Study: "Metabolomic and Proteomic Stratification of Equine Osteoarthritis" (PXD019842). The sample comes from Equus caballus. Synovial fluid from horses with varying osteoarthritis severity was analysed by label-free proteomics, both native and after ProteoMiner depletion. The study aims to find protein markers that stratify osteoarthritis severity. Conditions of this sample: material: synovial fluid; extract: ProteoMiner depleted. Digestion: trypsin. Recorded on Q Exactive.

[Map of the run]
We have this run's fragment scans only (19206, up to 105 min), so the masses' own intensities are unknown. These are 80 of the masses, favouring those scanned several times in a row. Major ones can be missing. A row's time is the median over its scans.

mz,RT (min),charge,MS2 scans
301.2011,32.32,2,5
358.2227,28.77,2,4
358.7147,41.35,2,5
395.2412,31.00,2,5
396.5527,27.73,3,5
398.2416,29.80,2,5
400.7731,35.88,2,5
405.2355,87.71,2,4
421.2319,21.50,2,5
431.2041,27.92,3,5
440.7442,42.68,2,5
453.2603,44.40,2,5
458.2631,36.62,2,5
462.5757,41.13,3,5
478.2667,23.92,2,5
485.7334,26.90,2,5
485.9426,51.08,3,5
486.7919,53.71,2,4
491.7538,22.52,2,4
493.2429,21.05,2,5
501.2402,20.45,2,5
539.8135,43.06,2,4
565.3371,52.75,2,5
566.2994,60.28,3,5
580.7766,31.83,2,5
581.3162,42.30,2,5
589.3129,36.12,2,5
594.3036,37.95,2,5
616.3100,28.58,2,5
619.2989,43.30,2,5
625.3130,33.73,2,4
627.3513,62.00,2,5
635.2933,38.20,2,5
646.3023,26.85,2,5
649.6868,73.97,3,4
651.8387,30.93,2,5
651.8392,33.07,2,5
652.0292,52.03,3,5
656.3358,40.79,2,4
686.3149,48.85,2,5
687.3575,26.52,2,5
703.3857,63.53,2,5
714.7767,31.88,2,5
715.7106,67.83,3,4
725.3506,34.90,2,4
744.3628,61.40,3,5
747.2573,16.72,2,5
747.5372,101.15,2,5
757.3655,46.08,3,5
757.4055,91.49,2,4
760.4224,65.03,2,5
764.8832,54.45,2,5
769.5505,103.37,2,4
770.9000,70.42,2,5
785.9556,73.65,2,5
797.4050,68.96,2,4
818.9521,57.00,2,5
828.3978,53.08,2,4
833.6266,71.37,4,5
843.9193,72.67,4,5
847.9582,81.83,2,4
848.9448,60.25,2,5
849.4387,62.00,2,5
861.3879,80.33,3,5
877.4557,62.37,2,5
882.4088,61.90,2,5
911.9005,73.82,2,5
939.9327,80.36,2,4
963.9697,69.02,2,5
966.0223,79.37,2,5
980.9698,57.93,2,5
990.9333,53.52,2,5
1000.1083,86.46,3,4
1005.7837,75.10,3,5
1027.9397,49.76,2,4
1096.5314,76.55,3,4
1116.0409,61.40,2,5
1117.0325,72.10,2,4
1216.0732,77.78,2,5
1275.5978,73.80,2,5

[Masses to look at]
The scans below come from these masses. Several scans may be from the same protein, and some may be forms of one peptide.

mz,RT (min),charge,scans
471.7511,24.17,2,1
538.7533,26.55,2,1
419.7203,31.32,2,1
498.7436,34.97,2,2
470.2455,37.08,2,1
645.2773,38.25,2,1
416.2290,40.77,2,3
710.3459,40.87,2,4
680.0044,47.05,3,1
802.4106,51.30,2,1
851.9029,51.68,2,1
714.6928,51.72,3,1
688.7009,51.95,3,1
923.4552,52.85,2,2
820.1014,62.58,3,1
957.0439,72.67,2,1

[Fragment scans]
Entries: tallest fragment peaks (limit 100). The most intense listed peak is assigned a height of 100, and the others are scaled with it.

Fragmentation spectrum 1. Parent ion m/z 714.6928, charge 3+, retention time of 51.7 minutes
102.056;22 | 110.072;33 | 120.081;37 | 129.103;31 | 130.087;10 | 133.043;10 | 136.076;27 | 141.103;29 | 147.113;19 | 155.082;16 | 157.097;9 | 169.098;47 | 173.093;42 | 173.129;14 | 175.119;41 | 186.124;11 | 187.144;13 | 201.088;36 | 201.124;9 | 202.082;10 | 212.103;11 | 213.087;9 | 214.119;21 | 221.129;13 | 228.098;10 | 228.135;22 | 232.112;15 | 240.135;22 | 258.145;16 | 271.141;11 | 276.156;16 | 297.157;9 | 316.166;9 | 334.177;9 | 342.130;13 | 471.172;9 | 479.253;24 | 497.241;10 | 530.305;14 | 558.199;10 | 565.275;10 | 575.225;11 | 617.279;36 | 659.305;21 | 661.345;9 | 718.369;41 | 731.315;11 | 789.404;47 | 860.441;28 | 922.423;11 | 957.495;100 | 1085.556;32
Fragment ions: 175.119 = y(1) +R, 530.305 = y(5), 661.345 = y(6) +M, 718.369 = y(7) +G, 789.404 = y(8) +A, 860.441 = y(9) +A, 957.495 = y(10) +P, 479.253 = y(10)²⁺, 1085.556 = y(12) +GA, 202.082 = b(2) +SN, 575.225 = b(5) +C[+57.0215]NV, 731.315 = b(7) +GV, 558.199 = b(5)-NH3, 228.135 = internal VGA, 240.135 = internal APA, 271.141 = internal NVG, 297.157 = internal GAPA, 133.043 = imm C(cam)
Proposed sequence: SNC[+57.0215]NVGVINVGAPAAGMNAAVR, 99%
Source protein: ATP-dependent 6-phosphofructokinase (PFKP, A0A3Q2H4G7)

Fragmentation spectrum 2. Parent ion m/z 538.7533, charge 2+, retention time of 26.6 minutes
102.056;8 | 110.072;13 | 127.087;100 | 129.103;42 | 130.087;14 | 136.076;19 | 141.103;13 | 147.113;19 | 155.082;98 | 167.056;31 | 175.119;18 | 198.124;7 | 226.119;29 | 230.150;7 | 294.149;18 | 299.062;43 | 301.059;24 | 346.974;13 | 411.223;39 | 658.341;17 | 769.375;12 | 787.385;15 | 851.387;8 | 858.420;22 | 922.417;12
Fragment ions: 147.113 = y(1) +K, 294.149 = y(2) +M[+15.9949], 851.387 = y(7), 922.417 = y(8) +A, 155.082 = b(2) +GP, 226.119 = b(3) +A, 129.103 = y(1)-H2O, 130.087 = y(1)-NH3, 230.150 = y(2)-CH4SO, 658.341 = y(6)-CH4SO, 787.385 = y(7)-CH4SO, 858.420 = y(8)-CH4SO, 127.087 = a(2), 198.124 = a(3), 102.056 = imm E
Proposed sequence: GPAEADELM[+15.9949]K, 90%
Source protein: Glucose-6-phosphate 1-dehydrogenase (G6PD, F7DMG5)

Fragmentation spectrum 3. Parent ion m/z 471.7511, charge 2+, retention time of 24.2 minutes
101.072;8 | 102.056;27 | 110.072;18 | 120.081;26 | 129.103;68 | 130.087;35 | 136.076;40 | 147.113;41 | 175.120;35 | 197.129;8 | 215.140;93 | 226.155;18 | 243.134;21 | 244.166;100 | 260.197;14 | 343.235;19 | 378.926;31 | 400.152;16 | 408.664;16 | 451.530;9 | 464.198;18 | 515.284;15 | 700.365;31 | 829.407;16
Fragment ions: 147.113 = y(1) +K, 244.166 = y(2) +P, 343.235 = y(3) +V, 515.284 = y(5) +GD, 700.365 = y(7) +GQ, 829.407 = y(8) +E, 243.134 = b(2) +LE, 129.103 = y(1)-H2O, 130.087 = y(1)-NH3, 226.155 = y(2)-H2O, 215.140 = a(2), 197.129 = internal VP, 101.072 = imm Q, 102.056 = imm E
Proposed sequence: LEGQGDVPK, 99%
Source protein: Protein SGT1 homolog (SUGT1, A0A9L0TH65)

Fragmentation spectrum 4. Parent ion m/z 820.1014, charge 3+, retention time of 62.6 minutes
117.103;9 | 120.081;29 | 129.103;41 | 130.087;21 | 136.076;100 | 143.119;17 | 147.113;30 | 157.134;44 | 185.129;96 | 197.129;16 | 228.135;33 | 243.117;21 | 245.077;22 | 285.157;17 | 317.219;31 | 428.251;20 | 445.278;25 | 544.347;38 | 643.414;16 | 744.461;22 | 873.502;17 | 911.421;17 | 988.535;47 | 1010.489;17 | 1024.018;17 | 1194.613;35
Fragment ions: 147.113 = y(1) +K, 317.219 = y(3) +GL, 445.278 = y(4) +Q, 544.347 = y(5) +V, 643.414 = y(6) +V, 744.461 = y(7) +T, 873.502 = y(8) +E, 988.535 = y(9) +D, 1024.018 = y(18)²⁺, 185.129 = b(2) +LA, 1194.613 = b(11), 129.103 = y(1)-H2O, 130.087 = y(1)-NH3, 428.251 = y(4)-NH3, 157.134 = a(2), 197.129 = internal PV, 228.135 = internal VQ, 245.077 = internal ED, 285.157 = internal VQG, 136.076 = imm Y
Proposed sequence: LAVQEDRPVADYLDETVVQGLK, 99%
Source protein: Tubulin-specific chaperone D (TBCD, A0A9L0T322)

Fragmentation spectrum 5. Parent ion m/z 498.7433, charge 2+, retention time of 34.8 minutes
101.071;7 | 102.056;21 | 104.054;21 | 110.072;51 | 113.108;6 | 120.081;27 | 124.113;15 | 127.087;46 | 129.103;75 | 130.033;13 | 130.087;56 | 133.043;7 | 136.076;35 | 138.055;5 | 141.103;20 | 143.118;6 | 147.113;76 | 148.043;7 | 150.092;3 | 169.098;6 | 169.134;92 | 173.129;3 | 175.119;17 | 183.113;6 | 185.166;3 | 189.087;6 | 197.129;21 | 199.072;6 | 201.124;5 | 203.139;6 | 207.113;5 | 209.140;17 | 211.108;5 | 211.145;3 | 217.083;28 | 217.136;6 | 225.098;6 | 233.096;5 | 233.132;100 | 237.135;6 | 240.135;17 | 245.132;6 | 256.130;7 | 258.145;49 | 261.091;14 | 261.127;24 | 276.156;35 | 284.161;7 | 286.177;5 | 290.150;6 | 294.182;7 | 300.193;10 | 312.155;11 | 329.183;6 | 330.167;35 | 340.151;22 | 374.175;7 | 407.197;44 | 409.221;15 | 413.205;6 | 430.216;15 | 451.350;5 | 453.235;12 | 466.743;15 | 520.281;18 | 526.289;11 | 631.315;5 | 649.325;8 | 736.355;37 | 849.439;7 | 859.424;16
Fragment ions: 147.113 = y(1) +K, 276.156 = y(2) +E, 407.197 = y(3) +M, 520.281 = y(4) +I, 649.325 = y(5) +E, 736.355 = y(6) +S, 849.439 = y(7) +L, 261.127 = b(2) +M[+15.9949]L, 129.103 = y(1)-H2O, 130.087 = y(1)-NH3, 258.145 = y(2)-H2O, 631.315 = y(5)-H2O, 197.129 = b(2)-CH4SO, 284.161 = b(3)-CH4SO, 413.205 = b(4)-CH4SO, 526.289 = b(5)-CH4SO, 233.132 = a(2), 466.743 = parent-CH4SO²⁺, 312.155 = internal LSE-H2O, 330.167 = internal LSE, 374.175 = internal EIM, 102.056 = imm E, 104.054 = imm M
Proposed sequence: M[+15.9949]LSEIMEK, 99%
Source protein: Adenylate kinase isoenzyme 1 (AK1, A0A3Q2IFY3)

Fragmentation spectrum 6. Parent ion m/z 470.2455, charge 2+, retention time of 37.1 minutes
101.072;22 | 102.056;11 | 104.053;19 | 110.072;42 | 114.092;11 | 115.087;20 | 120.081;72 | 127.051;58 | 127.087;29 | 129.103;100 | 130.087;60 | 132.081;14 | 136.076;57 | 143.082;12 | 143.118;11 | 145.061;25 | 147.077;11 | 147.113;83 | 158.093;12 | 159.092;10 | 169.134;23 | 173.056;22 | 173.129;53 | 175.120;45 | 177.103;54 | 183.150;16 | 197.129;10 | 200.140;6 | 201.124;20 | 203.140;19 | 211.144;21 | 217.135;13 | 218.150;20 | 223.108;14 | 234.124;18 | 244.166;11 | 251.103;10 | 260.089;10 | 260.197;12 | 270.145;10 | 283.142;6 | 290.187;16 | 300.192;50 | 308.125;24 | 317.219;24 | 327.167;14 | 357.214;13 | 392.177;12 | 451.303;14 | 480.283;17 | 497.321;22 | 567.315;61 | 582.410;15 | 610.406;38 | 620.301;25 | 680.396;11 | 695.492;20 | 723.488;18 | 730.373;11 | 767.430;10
Fragment ions: 147.113 = y(1) +K, 260.197 = y(2) +L, 317.219 = y(3) +G, 480.283 = y(4) +Y, 567.315 = y(5) +S, 680.396 = y(6) +L, 767.430 = y(7) +S, 173.056 = b(2) +GD, 260.089 = b(3) +S, 129.103 = y(1)-H2O, 130.087 = y(1)-NH3, 300.192 = y(3)-NH3, 145.061 = a(2), 308.125 = internal SYG, 136.076 = imm Y
Proposed sequence: GDSLSYGLK, 99%
Source protein: Secreted phosphoprotein 1 (SPP1, F7AYC1)

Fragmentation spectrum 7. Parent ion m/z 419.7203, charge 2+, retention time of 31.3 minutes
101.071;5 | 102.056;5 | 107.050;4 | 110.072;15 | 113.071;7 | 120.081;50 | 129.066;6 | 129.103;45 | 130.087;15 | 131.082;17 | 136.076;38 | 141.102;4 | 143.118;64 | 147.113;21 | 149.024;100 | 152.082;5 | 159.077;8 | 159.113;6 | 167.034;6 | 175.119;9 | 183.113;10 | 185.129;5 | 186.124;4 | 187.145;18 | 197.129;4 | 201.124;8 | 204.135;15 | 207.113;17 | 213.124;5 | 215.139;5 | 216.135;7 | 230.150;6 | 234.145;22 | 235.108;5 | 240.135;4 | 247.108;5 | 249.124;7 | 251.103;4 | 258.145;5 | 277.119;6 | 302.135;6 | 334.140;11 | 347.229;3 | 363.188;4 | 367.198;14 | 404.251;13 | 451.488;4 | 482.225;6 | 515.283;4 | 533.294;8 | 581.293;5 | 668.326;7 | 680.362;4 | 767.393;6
Fragment ions: 147.113 = y(1) +K, 234.145 = y(2) +S, 347.229 = y(3) +I, 404.251 = y(4) +G, 533.294 = y(5) +E, 680.362 = y(6) +F, 767.393 = y(7) +S, 159.077 = b(2) +AS, 129.103 = y(1)-H2O, 130.087 = y(1)-NH3, 216.135 = y(2)-H2O, 515.283 = y(5)-H2O, 258.145 = y(5)-H2O²⁺, 131.082 = a(2), 334.140 = internal FEG, 102.056 = imm E, 120.081 = imm F
Proposed sequence: ASFEGISK, 99%
Source protein: Xaa-Pro dipeptidase (PEPD, F6Y2H3)

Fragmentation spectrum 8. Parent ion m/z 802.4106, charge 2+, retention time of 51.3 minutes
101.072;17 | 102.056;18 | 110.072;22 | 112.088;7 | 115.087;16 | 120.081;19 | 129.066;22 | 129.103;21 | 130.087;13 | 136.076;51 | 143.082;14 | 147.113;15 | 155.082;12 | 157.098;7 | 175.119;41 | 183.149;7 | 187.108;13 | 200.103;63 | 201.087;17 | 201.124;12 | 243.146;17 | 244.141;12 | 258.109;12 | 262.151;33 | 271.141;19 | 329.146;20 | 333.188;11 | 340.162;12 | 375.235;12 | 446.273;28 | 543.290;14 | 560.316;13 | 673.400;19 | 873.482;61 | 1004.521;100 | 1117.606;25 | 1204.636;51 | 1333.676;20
Fragment ions: 175.119 = y(1) +R, 262.151 = y(2) +S, 375.235 = y(3) +L, 446.273 = y(4) +A, 673.400 = y(6) +QV, 873.482 = y(8) +AE, 1004.521 = y(9) +M, 1117.606 = y(10) +I, 1204.636 = y(11) +S, 1333.676 = y(12) +E, 143.082 = b(2) +AA, 200.103 = b(3) +G, 271.141 = b(4) +A, 244.141 = y(2)-H2O, 115.087 = a(2), 243.146 = a(4), 129.066 = internal AG, 201.087 = internal AE, 201.124 = internal SI, 258.109 = internal EQ, 329.146 = internal AEQ, 101.072 = imm Q, 102.056 = imm E, 112.088 = imm R-NH3
Proposed sequence: AAGAESIMAEQVALSR, 99%
Source protein: Glucose-6-phosphate 1-dehydrogenase (G6PD, F7DMG5)

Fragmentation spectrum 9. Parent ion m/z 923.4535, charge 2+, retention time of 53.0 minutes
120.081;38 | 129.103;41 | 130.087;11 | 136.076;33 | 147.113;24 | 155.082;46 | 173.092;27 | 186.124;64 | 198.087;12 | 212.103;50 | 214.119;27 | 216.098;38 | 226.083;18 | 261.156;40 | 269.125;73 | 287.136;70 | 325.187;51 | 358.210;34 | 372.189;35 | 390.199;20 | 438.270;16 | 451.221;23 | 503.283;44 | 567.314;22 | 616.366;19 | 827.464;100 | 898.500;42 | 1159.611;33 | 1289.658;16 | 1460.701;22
Fragment ions: 147.113 = y(1) +K, 261.156 = y(2) +N, 390.199 = y(3) +E, 503.283 = y(4) +L, 616.366 = y(5) +I, 827.464 = y(7) +PN, 898.500 = y(8) +A, 1159.611 = y(11) +GGF, 1460.701 = y(14) +GDE, 173.092 = b(2) +AT, 287.136 = b(3) +N, 129.103 = y(1)-H2O, 130.087 = y(1)-NH3, 372.189 = y(3)-H2O, 155.082 = b(2)-H2O, 269.125 = b(3)-H2O, 186.124 = internal NV-CO, 198.087 = internal TN-H2O, 212.103 = internal PN, 214.119 = internal NV, 216.098 = internal TN, 325.187 = internal PNI, 438.270 = internal PNIL, 567.314 = internal PNILE, 120.081 = imm F
Proposed sequence: ATNVGDEGGFAPNILENK, 99%
Source protein: phosphopyruvate hydratase (ENO1, A0A3Q2IEM4)

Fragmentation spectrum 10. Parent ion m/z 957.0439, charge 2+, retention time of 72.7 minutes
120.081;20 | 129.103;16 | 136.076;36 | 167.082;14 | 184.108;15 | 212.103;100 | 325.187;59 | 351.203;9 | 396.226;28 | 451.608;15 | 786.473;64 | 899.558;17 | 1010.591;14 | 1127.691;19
Fragment ions: 786.473 = y(8), 899.558 = y(9) +L, 212.103 = b(2) +PN, 325.187 = b(3) +L, 396.226 = b(4) +A, 129.103 = y(1)-H2O, 1010.591 = y(10)-NH3, 184.108 = a(2), 136.076 = imm Y
Proposed sequence: PNLAYDIVQLPTGLTGIK, 90%
Source protein: Heat shock 70 kDa protein 4 (HSPA4, F6YZJ4)

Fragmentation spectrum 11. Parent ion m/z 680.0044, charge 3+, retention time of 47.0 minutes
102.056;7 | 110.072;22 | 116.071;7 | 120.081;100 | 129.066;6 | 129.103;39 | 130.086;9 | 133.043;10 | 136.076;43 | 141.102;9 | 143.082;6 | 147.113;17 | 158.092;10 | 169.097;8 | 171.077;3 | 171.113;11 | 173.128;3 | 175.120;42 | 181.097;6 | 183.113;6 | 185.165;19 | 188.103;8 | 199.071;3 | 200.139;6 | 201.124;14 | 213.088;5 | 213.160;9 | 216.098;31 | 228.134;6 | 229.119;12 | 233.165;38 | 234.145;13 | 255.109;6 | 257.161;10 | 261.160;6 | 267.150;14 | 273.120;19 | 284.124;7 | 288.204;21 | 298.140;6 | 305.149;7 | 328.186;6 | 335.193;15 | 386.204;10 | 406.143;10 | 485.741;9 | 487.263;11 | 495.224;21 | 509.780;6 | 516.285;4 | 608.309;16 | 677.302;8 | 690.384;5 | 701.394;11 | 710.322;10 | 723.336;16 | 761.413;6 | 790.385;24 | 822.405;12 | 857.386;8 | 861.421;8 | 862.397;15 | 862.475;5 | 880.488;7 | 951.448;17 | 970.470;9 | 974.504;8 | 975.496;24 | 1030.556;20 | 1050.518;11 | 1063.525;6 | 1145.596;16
Fragment ions: 147.113 = y(1) +K, 234.145 = y(2) +S, 335.193 = y(3) +T, 495.224 = y(4) +C[+57.0215], 608.309 = y(5) +L, 723.336 = y(6) +D, 822.405 = y(7) +V, 951.448 = y(8) +E, 1050.518 = y(9) +V, 261.160 = b(2) +IF, 790.385 = b(7), 129.103 = y(1)-H2O, 130.086 = y(1)-NH3, 970.470 = b(9)-H2O, 485.741 = b(9)-H2O²⁺, 233.165 = a(2), 328.186 = internal VEV, 102.056 = imm E, 120.081 = imm F, 133.043 = imm C(cam)
Proposed sequence: IFDSRGNPTVEVDLC[+57.0215]TSK, 99%
Source protein: phosphopyruvate hydratase (ENO1, A0A3Q2IEM4)

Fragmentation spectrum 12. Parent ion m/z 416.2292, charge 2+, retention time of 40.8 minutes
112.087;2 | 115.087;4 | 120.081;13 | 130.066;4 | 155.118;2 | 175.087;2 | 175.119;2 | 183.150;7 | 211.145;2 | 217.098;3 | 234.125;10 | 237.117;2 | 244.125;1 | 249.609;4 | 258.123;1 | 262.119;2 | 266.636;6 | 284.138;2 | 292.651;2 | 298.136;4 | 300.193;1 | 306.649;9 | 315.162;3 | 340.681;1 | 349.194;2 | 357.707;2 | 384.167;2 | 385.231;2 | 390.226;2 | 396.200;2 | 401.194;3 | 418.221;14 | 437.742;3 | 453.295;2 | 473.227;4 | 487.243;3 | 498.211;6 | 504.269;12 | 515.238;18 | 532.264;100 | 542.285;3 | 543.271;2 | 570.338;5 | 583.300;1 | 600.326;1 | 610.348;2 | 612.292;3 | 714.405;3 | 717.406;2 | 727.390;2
Fragment ions: 300.193 = y(3) +PLA, 570.338 = y(5) +RN, 717.406 = y(6) +F, 262.119 = b(2) +NF, 418.221 = b(3) +R, 532.264 = b(4) +N, 266.636 = b(4)²⁺, 315.162 = b(5)²⁺ +P, 401.194 = b(3)-NH3, 515.238 = b(4)-NH3, 258.123 = b(4)-NH3²⁺, 612.292 = b(5)-NH3, 306.649 = b(5)-NH3²⁺, 234.125 = a(2), 390.226 = a(3), 504.269 = a(4), 183.150 = internal PL-CO, 211.145 = internal PL, 112.087 = imm R-NH3, 120.081 = imm F
Proposed sequence: NFRNPLA, 95%
Source protein: phosphopyruvate hydratase (ENO1, A0A3Q2IEM4)

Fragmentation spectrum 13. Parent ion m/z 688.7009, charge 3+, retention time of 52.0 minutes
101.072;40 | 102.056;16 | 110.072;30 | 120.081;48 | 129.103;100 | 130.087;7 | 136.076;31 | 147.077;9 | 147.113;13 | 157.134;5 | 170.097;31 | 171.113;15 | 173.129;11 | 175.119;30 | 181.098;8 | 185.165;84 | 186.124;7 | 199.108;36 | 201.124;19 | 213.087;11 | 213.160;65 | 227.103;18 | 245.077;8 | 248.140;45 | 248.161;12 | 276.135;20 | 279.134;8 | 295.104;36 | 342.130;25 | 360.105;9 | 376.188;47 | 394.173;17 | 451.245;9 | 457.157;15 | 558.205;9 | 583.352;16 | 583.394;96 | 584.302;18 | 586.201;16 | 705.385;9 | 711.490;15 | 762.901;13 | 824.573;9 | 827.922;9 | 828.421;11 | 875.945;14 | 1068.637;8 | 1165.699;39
Fragment ions: 175.119 = y(1) +R, 583.394 = y(5), 711.490 = y(6) +K, 824.573 = y(7) +L, 1068.637 = y(9) +DE, 1165.699 = y(10) +P, 583.352 = y(10)²⁺, 705.385 = y(12)²⁺ +DE, 762.901 = y(13)²⁺ +D, 875.945 = y(15)²⁺ +PE, 584.302 = y(15)³⁺, 213.160 = b(2) +LV, 185.165 = a(2), 342.130 = internal PED, 360.105 = internal EDD, 457.157 = internal PEDD, 586.201 = internal PEDDE, 102.056 = imm E
Proposed sequence: LVTPEDDEPDELKPVVLR, 99%
Source protein: Protein VAC14 homolog (VAC14, A0A3Q2I8J2)

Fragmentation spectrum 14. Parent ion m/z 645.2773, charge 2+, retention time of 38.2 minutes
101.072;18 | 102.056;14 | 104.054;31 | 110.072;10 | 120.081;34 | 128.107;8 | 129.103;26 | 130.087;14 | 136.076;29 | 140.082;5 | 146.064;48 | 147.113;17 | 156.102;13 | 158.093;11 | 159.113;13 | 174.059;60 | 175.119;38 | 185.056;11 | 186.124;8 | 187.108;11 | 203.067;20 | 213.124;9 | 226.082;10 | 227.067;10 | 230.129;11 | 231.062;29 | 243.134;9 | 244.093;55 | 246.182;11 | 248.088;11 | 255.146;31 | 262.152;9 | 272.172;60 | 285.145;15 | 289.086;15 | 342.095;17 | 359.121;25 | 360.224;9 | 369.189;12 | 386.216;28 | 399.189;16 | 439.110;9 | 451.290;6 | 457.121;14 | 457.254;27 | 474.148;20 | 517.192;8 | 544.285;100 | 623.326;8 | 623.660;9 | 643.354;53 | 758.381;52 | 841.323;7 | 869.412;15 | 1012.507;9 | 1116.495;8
Fragment ions: 175.119 = y(1) +R, 272.172 = y(2) +P, 386.216 = y(3) +N, 457.254 = y(4) +A, 544.285 = y(5) +S, 643.354 = y(6) +V, 758.381 = y(7) +D, 1116.495 = y(10) +DDQ, 174.059 = b(1) +[+42.0106]-M, 289.086 = b(2) +D, 158.093 = y(1)-NH3, 255.146 = y(2)-NH3, 369.189 = y(3)-NH3, 869.412 = y(8)-NH3, 146.064 = a(1), 159.113 = internal VS-CO, 187.108 = internal VS, 203.067 = internal DD-CO, 231.062 = internal DD, 244.093 = internal DQ, 359.121 = internal DDQ, 474.148 = internal DDQD, 101.072 = imm Q, 104.054 = imm M
Proposed sequence: [+42.0106]-MDDQDVSANPR, 99%
Source protein: ATP-dependent 6-phosphofructokinase (PFKP, A0A3Q2H4G7)

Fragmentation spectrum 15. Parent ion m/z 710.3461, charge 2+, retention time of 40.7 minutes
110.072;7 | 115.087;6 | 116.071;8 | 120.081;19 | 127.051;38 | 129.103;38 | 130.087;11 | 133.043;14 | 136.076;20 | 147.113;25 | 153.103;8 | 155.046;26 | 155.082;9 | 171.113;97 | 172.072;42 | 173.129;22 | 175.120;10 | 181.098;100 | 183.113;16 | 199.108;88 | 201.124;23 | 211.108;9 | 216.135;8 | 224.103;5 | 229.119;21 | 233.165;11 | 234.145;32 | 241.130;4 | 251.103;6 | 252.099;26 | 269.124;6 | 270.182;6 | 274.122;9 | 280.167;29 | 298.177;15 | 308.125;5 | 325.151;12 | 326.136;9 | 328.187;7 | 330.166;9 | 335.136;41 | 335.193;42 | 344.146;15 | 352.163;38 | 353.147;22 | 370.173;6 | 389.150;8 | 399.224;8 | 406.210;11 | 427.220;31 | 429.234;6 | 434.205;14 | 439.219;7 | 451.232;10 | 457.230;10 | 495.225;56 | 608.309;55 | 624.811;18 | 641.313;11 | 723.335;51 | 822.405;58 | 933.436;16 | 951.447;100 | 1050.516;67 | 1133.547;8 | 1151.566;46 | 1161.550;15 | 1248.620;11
Against scan 11, this peptide measures about 618.31 Da lighter. Shared peaks include that scan's y(2), y(3), y(4), y(5), y(6), y(7), y(8) and y(9). Moved by the same mass: scan 11's b(7) to 172.072 (b(2) here).
Fragment ions: 147.113 = y(1) +K, 234.145 = y(2) +S, 335.193 = y(3) +T, 495.225 = y(4) +C[+57.0215], 608.309 = y(5) +L, 723.335 = y(6) +D, 822.405 = y(7) +V, 951.447 = y(8) +E, 1050.516 = y(9) +V, 1151.566 = y(10) +T, 1248.620 = y(11) +P, 624.811 = y(11)²⁺, 172.072 = b(2) +GN, 269.124 = b(3) +P, 370.173 = b(4) +T, 129.103 = y(1)-H2O, 130.087 = y(1)-NH3, 216.135 = y(2)-H2O, 933.436 = y(8)-H2O, 1133.547 = y(10)-H2O, 155.046 = b(2)-NH3, 252.099 = b(3)-NH3, 352.163 = b(4)-H2O, 353.147 = b(4)-NH3, 451.232 = b(5)-H2O, 241.130 = a(3), 171.113 = internal PT-CO, 173.129 = internal TV-CO, 181.098 = internal PT-H2O, 183.113 = internal TV-H2O, 199.108 = internal PT, 201.124 = internal TV, 211.108 = internal VE-H2O, 229.119 = internal VE, 274.122 = internal LC[+57.0215], 280.167 = internal PTV-H2O, 298.177 = internal PTV, 326.136 = internal EVD-H2O, 328.187 = internal VEV, 330.166 = internal TVE, 344.146 = internal EVD, 389.150 = internal DLC[+57.0215], 427.220 = internal PTVE, 429.234 = internal TVEV, 457.230 = internal EVDL, 641.313 = internal PTVEVD, 133.043 = imm C(cam)
Proposed sequence: GNPTVEVDLC[+57.0215]TSK, 99%
Source protein: phosphopyruvate hydratase (ENO1, A0A3Q2IEM4)

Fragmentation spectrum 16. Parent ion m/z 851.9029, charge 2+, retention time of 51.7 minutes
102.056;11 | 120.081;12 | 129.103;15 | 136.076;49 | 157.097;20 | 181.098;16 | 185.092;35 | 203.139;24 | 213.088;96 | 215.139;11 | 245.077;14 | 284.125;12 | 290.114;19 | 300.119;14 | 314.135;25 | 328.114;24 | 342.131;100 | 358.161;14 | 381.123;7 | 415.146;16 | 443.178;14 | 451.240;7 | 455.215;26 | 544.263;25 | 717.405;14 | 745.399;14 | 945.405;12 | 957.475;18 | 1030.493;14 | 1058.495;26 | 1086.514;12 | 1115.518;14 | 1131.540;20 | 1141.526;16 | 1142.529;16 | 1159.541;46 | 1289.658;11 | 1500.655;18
Fragment ions: 203.139 = y(2) +LA, 544.263 = y(5) +PDE, 185.092 = b(2) +SP, 300.119 = b(3) +D, 415.146 = b(4) +D, 945.405 = b(8), 1058.495 = b(9) +I, 1159.541 = b(10) +T, 1500.655 = b(13) +PDE, 1141.526 = b(10)-H2O, 157.097 = a(2), 1030.493 = a(9), 1131.540 = a(10), 314.135 = internal TPD, 328.114 = internal PDD, 342.131 = internal PDE, 358.161 = internal DEL, 443.178 = internal TPDE, 455.215 = internal PDEL, 745.399 = internal PNRYIT, 102.056 = imm E, 136.076 = imm Y, 1142.529 = b(10)-H2O 13C
Proposed sequence: SPDDPNRYITPDELA, 99%
Source protein: phosphopyruvate hydratase (ENO1, A0A3Q2IEM4)

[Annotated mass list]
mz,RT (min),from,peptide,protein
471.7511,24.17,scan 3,LEGQGDVPK,SUGT1
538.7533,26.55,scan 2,GPAEADELM[+15.9949]K,G6PD
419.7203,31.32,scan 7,ASFEGISK,PEPD
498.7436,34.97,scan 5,M[+15.9949]LSEIMEK,AK1
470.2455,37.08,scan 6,GDSLSYGLK,SPP1
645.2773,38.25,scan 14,[+42.0106]-MDDQDVSANPR,PFKP
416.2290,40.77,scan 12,NFRNPLA,ENO1
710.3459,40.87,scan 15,GNPTVEVDLC[+57.0215]TSK,ENO1
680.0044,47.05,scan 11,IFDSRGNPTVEVDLC[+57.0215]TSK,ENO1
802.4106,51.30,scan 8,AAGAESIMAEQVALSR,G6PD
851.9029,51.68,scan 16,SPDDPNRYITPDELA,ENO1
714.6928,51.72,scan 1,SNC[+57.0215]NVGVINVGAPAAGMNAAVR,PFKP
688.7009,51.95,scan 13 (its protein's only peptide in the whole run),LVTPEDDEPDELKPVVLR,VAC14 (rests on one peptide)
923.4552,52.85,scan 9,ATNVGDEGGFAPNILENK,ENO1
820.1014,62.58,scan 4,LAVQEDRPVADYLDETVVQGLK,TBCD
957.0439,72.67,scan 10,PNLAYDIVQLPTGLTGIK,HSPA4

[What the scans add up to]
- Scans 1 and 14: 2 peptides of ATP-dependent 6-phosphofructokinase (PFKP, A0A3Q2H4G7). These scans cover residues 1-11 and 410-431 of its 842 residues.
- Scans 2 and 8: 2 peptides of Glucose-6-phosphate 1-dehydrogenase (G6PD, F7DMG5). These scans cover residues 34-49 and 528-537 of its 555 residues.
- Scans 9, 11, 12, 15 and 16: 5 peptides of phosphopyruvate hydratase (ENO1, A0A3Q2IEM4). These scans cover residues 134-151, 327-344, 386-400 and 550-556 of its 557 residues.